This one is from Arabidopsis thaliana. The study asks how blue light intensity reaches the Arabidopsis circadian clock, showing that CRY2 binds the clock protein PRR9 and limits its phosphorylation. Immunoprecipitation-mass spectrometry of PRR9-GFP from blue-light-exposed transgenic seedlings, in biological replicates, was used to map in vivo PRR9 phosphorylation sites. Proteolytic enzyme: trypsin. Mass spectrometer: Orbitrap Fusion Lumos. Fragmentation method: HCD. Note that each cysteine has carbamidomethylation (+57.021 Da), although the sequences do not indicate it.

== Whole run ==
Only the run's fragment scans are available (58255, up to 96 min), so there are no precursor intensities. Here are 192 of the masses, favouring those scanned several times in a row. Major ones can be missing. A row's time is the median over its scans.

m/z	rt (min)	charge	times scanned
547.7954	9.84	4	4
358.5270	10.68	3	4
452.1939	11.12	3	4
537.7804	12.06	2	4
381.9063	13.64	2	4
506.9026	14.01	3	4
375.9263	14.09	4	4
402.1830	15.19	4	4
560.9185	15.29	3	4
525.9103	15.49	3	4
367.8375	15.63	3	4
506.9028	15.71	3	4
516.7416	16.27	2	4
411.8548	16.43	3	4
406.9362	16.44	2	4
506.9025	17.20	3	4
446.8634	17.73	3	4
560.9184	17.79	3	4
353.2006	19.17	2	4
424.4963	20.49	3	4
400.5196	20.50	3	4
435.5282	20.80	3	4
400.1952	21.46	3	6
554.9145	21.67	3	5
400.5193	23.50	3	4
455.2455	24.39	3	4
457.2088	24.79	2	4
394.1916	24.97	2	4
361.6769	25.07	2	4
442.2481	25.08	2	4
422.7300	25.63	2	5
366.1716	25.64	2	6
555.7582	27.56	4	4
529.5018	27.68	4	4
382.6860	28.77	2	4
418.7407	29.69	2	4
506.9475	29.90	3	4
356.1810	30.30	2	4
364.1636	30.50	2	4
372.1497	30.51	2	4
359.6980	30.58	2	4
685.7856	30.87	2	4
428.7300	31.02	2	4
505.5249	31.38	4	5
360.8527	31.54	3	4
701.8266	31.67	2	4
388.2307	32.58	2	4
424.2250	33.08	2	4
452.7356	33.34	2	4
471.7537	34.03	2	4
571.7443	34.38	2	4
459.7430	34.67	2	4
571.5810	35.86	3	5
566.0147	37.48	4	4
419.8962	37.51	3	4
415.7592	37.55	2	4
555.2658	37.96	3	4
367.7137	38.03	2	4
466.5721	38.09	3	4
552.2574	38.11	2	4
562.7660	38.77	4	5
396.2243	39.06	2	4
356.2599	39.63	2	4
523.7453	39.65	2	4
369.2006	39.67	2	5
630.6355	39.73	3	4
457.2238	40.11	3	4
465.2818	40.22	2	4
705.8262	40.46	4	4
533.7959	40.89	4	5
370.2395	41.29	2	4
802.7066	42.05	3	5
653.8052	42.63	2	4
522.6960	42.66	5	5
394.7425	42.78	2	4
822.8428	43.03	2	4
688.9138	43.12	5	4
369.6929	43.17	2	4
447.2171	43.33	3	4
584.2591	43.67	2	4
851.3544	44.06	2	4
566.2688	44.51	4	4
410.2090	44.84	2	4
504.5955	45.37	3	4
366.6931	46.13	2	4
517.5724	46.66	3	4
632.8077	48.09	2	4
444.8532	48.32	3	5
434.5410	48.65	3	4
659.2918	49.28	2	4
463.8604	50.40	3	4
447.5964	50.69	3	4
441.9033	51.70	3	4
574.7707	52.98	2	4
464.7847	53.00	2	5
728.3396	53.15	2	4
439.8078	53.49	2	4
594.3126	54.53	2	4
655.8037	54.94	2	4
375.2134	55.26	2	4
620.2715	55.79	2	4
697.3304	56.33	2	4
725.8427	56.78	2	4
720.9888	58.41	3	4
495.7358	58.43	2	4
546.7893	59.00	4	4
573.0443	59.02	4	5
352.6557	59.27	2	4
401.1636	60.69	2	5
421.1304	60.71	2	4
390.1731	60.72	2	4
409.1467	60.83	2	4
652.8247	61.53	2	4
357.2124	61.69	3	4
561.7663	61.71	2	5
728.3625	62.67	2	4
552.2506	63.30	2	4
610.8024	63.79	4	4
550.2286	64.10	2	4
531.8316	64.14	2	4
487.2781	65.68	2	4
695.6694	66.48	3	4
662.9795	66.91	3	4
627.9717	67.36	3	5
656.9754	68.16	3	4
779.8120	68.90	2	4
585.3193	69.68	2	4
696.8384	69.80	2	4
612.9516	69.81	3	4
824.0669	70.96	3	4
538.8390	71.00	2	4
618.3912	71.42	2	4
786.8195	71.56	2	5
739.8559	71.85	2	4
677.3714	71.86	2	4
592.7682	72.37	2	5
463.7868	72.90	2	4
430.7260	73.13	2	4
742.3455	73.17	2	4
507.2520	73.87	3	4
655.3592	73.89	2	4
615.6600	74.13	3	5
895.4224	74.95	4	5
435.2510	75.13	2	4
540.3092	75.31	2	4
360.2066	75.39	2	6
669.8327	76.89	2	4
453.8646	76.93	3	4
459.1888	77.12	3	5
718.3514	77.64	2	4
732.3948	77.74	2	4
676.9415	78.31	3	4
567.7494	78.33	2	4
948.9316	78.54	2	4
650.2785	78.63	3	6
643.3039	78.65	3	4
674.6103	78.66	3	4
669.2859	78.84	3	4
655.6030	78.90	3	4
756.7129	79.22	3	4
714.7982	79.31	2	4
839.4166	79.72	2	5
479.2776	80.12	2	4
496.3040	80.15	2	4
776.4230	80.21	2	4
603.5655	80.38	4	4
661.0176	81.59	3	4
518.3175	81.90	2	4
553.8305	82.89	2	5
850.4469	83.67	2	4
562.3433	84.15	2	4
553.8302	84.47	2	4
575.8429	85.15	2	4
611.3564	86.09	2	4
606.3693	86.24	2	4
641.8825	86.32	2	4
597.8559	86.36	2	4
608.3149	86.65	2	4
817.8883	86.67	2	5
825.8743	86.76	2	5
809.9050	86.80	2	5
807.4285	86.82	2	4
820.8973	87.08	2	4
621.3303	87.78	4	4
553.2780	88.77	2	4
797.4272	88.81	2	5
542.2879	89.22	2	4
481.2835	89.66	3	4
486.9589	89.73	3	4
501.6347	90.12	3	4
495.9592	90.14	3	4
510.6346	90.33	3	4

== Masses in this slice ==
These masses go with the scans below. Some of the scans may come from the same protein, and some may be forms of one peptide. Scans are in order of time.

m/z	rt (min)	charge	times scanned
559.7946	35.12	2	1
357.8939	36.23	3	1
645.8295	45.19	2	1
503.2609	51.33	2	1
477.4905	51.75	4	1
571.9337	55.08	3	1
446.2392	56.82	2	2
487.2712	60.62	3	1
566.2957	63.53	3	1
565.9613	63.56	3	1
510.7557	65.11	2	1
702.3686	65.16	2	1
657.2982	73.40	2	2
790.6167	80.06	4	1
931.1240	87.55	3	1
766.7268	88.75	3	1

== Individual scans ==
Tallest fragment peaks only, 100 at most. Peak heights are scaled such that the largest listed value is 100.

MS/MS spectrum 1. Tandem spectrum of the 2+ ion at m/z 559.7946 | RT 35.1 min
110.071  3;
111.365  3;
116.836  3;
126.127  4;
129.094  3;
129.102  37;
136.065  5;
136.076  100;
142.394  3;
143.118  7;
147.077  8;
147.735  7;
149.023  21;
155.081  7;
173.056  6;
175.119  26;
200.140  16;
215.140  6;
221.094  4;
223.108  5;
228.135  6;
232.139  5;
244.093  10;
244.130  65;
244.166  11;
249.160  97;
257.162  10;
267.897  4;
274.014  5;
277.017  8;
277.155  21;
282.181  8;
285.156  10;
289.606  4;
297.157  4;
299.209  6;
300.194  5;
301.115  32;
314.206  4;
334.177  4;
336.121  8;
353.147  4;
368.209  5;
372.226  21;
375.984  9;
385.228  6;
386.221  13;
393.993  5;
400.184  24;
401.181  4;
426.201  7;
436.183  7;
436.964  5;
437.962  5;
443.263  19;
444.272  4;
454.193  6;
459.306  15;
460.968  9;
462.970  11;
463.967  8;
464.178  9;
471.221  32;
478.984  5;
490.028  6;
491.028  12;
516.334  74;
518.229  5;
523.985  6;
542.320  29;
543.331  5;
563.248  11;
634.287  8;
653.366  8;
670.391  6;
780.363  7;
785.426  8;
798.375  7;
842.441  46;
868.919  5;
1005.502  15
Peptide candidates:
  IYGDQVAKPGA, 99%
Explained peaks: 136.076: Imm-Y | 147.077: y2 | 155.081: PG internal | 173.056: GD internal | 200.140: AK internal | 221.094: YG internal | 228.135: QV internal | 244.093: DQ internal | 244.130: y3 | 249.160: a2 | 277.155: b2 | 299.209: VAK internal | 301.115: GDQ internal | 334.177: b3 | 336.121: YGD internal | 372.226: y4 | 400.184: GDQV internal | 443.263: y5 | 464.178: YGDQ internal | 653.366: y7-NH3 | 670.391: y7 | 785.426: y8 | 842.441: y9 | 1005.502: y10

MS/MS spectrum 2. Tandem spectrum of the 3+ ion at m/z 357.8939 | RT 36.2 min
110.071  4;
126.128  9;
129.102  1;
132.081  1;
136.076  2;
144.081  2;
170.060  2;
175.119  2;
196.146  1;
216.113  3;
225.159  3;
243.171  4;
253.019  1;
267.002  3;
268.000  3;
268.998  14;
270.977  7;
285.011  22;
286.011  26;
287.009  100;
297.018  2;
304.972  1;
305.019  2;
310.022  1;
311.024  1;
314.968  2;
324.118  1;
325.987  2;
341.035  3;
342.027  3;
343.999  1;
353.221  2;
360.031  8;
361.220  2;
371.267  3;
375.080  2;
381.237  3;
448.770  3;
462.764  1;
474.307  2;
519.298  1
Peptide candidates: no peptide assigned

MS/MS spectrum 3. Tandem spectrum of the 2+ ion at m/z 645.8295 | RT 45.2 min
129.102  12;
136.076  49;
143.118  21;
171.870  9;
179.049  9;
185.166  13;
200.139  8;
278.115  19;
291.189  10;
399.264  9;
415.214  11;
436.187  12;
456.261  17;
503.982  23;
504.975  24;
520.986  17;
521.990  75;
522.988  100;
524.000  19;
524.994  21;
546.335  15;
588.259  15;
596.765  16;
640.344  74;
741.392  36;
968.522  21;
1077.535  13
Peptide candidates:
  TGYNLTPSPSPR isolated at M+1, 90%
Explained peaks: 136.076: Imm-Y | 436.187: b4 | 456.261: y4 | 640.344: y6 | 741.392: y7 | 968.522: y9

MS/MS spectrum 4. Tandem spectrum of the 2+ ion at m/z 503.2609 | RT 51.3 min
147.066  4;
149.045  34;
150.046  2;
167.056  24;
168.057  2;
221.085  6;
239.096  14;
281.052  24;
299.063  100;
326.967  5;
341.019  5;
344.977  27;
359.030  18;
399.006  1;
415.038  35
Peptide candidates:
  KAWPYVQN, 55%
Explained peaks: none

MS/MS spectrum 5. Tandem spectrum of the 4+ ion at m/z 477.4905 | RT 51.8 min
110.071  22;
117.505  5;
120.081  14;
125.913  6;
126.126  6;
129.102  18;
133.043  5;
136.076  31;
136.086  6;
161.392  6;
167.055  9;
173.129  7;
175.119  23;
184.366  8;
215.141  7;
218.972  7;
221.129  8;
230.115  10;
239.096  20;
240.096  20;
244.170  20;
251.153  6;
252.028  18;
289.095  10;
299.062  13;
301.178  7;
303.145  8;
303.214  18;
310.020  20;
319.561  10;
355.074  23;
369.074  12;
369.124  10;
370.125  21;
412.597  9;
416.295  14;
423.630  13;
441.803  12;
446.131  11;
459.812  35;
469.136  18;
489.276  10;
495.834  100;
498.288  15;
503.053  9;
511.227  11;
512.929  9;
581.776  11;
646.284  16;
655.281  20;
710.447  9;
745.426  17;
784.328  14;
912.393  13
Peptide candidates:
  YRYGDEQHLEEALKR, 99%
Explained peaks: 110.071: Imm-H | 136.076: Imm-Y | 175.119: y1 | 244.170: y4^2+ | 303.145: b2-NH3 | 303.214: y2 | 416.295: y3 | 489.276: y8-H2O^2+ | 498.288: y8^2+ | 581.776: b9^2+ | 646.284: b10^2+ | 655.281: b5 | 745.426: y6 | 784.328: b6 | 912.393: b7

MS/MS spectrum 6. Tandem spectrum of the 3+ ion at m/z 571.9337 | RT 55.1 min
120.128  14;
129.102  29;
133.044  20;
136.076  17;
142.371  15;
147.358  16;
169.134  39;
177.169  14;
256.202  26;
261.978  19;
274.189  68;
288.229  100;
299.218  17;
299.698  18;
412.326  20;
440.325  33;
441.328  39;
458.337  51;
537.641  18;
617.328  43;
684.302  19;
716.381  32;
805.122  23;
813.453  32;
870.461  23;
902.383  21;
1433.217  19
Peptide candidates:
  SDHSGSLCGPVIDDVR, 90%
Explained peaks: 133.044: Imm-C(cam) | 274.189: y2 | 617.328: y5 | 684.302: b7 | 716.381: y6 | 813.453: y7 | 870.461: y8

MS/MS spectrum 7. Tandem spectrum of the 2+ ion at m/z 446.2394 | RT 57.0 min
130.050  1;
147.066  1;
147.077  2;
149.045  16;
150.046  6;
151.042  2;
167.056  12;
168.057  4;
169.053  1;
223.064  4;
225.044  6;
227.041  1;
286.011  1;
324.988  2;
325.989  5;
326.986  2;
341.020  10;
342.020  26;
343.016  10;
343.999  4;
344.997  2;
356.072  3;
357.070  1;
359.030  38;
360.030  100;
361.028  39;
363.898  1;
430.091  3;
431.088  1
Peptide candidates: unidentified

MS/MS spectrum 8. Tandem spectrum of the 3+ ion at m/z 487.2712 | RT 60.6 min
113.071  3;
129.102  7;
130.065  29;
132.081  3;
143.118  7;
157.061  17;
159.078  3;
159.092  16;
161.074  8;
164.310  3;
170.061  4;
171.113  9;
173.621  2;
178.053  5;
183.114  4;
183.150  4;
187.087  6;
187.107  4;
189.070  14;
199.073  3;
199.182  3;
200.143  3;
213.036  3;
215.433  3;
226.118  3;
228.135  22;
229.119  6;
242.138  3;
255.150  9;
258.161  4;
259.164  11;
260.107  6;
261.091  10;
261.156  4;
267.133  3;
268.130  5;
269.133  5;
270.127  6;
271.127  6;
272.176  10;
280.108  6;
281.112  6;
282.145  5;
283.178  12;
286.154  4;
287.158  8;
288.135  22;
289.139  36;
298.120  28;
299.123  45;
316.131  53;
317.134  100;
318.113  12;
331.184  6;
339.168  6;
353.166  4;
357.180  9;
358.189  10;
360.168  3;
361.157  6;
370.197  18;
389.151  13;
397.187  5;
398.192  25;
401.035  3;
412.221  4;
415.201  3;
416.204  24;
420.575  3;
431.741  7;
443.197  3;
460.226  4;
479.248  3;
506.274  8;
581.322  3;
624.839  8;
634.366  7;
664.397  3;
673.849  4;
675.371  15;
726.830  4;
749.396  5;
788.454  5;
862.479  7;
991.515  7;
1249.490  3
Peptide candidates:
  LPSAVEIDKAYPR isolated at M+1, 90%
Explained peaks: 183.150: a2 | 272.176: y2 | 431.741: y7^2+ | 506.274: y4 | 581.322: y10^2+ | 624.839: y11^2+ | 634.366: y5 | 749.396: y6 | 862.479: y7 | 991.515: y8

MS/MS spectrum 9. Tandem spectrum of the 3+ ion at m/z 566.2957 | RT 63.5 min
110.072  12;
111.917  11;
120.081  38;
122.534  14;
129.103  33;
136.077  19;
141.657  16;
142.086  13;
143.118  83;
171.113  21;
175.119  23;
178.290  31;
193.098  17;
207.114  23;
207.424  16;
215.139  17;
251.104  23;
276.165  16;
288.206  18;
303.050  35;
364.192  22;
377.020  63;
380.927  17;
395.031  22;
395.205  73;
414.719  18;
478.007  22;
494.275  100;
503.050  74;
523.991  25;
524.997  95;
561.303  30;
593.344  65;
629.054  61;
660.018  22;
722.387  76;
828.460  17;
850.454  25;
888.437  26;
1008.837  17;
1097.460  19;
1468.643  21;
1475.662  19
Peptide candidates:
  GLFKDPSTQEVVYGR isolated at M+1, 99%
Explained peaks: 120.081: Imm-F | 136.077: Imm-Y | 143.118: a2 | 171.113: b2 | 175.119: y1 | 364.192: b7-H2O^2+ | 395.205: y3 | 414.719: b8-H2O^2+ | 494.275: y4 | 561.303: b5 | 593.344: y5 | 722.387: y6 | 850.454: y7

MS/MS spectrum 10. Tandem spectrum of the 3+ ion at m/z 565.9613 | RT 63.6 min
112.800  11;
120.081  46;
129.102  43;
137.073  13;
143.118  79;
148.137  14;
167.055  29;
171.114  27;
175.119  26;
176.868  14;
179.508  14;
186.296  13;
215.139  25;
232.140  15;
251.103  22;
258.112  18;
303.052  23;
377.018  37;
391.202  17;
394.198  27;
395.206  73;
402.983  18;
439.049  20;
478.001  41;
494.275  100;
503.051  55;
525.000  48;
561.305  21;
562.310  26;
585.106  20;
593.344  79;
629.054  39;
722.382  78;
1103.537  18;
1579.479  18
Peptide candidates:
  GLFKDPSTQEVVYGR, 99%
Explained peaks: 120.081: Imm-F | 143.118: a2 | 171.114: b2 | 175.119: y1 | 232.140: y2 | 391.202: FKD internal | 395.206: y3 | 494.275: y4 | 561.305: b5 | 593.344: y5 | 722.382: y6 | 1103.537: b10

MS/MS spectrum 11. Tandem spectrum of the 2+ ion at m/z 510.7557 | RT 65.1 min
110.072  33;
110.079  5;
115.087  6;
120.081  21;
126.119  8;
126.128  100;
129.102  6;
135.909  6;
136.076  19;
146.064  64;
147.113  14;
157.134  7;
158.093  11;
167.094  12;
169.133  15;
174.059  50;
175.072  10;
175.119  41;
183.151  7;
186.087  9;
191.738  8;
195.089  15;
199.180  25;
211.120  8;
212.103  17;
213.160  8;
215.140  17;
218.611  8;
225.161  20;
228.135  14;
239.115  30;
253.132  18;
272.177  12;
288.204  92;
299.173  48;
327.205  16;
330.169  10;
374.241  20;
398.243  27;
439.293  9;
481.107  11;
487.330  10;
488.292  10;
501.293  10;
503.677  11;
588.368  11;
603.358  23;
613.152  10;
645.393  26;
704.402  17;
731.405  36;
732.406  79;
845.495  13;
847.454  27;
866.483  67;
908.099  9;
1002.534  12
Peptide candidates:
  (+42.01)-MDSGTINIK, 99%
Explained peaks: 129.102: y1-H2O | 146.064: a1 | 147.113: y1 | 174.059: b1 | 374.241: y3 | 487.330: y4 | 588.368: y5 | 645.393: y6 | 847.454: y8

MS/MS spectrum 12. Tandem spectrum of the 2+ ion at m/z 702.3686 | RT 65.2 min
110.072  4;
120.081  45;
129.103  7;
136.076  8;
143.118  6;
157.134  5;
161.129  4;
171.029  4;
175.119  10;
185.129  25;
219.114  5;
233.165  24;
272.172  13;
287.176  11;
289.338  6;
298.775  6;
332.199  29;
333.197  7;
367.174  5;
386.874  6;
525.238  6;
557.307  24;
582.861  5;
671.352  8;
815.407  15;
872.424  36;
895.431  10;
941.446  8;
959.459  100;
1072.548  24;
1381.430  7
Peptide candidates:
  LAFLSGGSNPSTPR, 99%
Explained peaks: 120.081: Imm-F | 157.134: a2 | 175.119: y1 | 185.129: b2 | 219.114: AF internal | 272.172: y2 | 332.199: b3 | 557.307: y5 | 671.352: y6 | 815.407: y8 | 872.424: y9 | 941.446: y10-H2O | 959.459: y10 | 1072.548: y11

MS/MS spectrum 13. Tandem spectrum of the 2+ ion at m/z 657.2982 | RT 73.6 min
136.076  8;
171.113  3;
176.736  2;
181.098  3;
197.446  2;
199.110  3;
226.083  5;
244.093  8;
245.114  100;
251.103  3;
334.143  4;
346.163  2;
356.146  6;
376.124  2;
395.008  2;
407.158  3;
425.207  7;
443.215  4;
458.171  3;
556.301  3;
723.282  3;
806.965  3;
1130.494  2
Peptide candidates:
  ENYSYTLPTPE, 99%
Explained peaks: 136.076: Imm-Y | 171.113: PT-CO internal | 181.098: PT-H2O internal | 199.110: PT internal | 226.083: b2-H2O | 244.093: b2 | 245.114: y2 | 251.103: YS internal | 346.163: y3 | 407.158: b3 | 425.207: y4-H2O | 443.215: y4 | 556.301: y5

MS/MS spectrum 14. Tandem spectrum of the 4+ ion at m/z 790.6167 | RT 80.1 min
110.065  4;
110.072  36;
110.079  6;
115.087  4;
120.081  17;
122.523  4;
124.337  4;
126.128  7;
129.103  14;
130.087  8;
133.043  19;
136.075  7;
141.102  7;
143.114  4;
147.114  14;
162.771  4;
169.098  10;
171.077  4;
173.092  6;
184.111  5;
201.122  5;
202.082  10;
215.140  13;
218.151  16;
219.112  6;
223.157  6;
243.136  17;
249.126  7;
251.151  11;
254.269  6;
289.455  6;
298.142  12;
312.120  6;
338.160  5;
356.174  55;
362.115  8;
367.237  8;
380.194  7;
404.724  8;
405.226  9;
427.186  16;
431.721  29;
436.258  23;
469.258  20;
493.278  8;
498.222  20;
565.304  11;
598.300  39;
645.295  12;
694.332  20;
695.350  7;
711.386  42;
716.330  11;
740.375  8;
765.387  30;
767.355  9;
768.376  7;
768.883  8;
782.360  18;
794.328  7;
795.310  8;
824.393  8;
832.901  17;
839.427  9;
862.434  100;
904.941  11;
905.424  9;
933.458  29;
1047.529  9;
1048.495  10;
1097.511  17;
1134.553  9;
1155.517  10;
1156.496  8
Peptide candidates:
  FAHIEIPVTEHGFGESGGCSNAPAEEAFAK, 99%
Explained peaks: 110.072: Imm-H | 120.081: Imm-F | 129.103: y1-H2O | 130.087: y1-NH3 | 133.043: Imm-C(cam) | 141.102: AP-CO internal | 147.114: y1 | 169.098: AP internal | 201.122: y2-NH3 | 202.082: SN internal | 215.140: IE-CO internal | 218.151: y2 | 219.112: b2 | 223.157: HI-CO internal | 243.136: IE internal | 251.151: HI internal | 298.142: PAE internal | 338.160: b3-H2O | 356.174: b3 | 362.115: CSN internal | 380.194: HIE internal | 404.724: b7^2+ | 427.186: PAEE internal | 431.721: y8^2+ | 436.258: y4 | 469.258: b4 | 493.278: HIEI internal | 498.222: PAEEA internal | 565.304: y5 | 598.300: b5 | 645.295: PAEEAF internal | 711.386: b6 | 765.387: y7 | 832.901: b15^2+ | 862.434: y8 | 904.941: b17^2+ | 933.458: y9 | 1047.529: y10 | 1134.553: y11

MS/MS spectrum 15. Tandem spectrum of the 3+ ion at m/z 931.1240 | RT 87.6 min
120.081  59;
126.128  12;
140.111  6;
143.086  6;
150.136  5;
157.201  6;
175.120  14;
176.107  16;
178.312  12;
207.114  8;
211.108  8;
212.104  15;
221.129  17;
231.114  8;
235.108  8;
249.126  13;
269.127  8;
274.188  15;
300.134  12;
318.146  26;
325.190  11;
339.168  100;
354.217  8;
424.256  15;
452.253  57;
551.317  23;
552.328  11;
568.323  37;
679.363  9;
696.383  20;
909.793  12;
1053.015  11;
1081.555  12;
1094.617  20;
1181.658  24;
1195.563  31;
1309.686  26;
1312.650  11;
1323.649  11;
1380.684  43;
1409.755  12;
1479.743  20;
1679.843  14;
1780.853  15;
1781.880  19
Peptide candidates:
  FTSFFGPNITAEVGKGESENLYEVR, 90%
Explained peaks: 120.081: Imm-F | 175.120: y1 | 221.129: a2 | 231.114: b2-H2O | 249.126: b2 | 269.127: GPN internal | 274.188: y2 | 318.146: b3-H2O | 325.190: PNI internal | 1053.015: y19^2+ | 1081.555: y20^2+ | 1195.563: y10 | 1323.649: y11 | 1380.684: y12 | 1479.743: y13 | 1679.843: y15 | 1780.853: y16

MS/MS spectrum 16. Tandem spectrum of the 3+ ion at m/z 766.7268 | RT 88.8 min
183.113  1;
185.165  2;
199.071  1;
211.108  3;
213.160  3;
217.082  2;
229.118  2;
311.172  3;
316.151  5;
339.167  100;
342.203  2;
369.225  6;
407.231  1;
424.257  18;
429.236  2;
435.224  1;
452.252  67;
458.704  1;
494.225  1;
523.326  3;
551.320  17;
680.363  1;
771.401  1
Peptide candidates:
  TQAESDAAAAAVVAATVVSTDPPR, 60%
Explained peaks: 369.225: y3 | 771.401: y7

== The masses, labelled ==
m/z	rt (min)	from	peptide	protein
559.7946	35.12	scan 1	IYGDQVAKPGA	RPL27
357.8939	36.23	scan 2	unlabelled	-
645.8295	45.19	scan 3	TGYNLTPSPSPR isolated at M+1	WAV3
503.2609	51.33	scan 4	KAWPYVQN (uncertain)	PSBQ1 (or a close relative), if the peptide is right
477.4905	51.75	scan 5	YRYGDEQHLEEALKR	APE1 (A0A384KYJ2)
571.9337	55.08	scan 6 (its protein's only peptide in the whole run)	SDHSGSLCGPVIDDVR	DGR1 (rests on one peptide)
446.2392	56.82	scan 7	unlabelled	-
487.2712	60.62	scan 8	LPSAVEIDKAYPR isolated at M+1	SRP19
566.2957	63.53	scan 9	GLFKDPSTQEVVYGR isolated at M+1	WAV3
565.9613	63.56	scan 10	GLFKDPSTQEVVYGR	WAV3
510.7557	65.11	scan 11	(+42.01)-MDSGTINIK	SRP19
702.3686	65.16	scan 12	LAFLSGGSNPSTPR	WAV3
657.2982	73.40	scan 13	ENYSYTLPTPE	RPL27
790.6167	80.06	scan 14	FAHIEIPVTEHGFGESGGCSNAPAEEAFAK	WAV3
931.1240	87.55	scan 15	FTSFFGPNITAEVGKGESENLYEVR	APE1 (A0A384KYJ2)
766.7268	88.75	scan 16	TQAESDAAAAAVVAATVVSTDPPR (uncertain)	HMGA, if the peptide is right

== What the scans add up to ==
- Scans 1 and 13: 2 peptides of Large ribosomal subunit protein bL27c (RPL27, Q9FLN4). These scans cover residues 82-92 and 171-181 of its 198 residues.
- Scans 3, 9, 10, 12 and 14: 4 peptides of E3 ubiquitin-protein ligase WAV3 (WAV3, Q9LTA6). These scans cover residues 29-40, 45-58, 462-491 and 573-587 of its 740 residues.
- Scans 5 and 15: 2 peptides of APE1 (AXX17_At5g36010, A0A384KYJ2). These scans cover residues 180-194 and 248-272 of its 286 residues.
- Scans 8 and 11: 2 peptides of Signal recognition particle 19 kDa protein (SRP19, Q943Z6). These scans cover residues 1-9 and 54-66 of its 145 residues.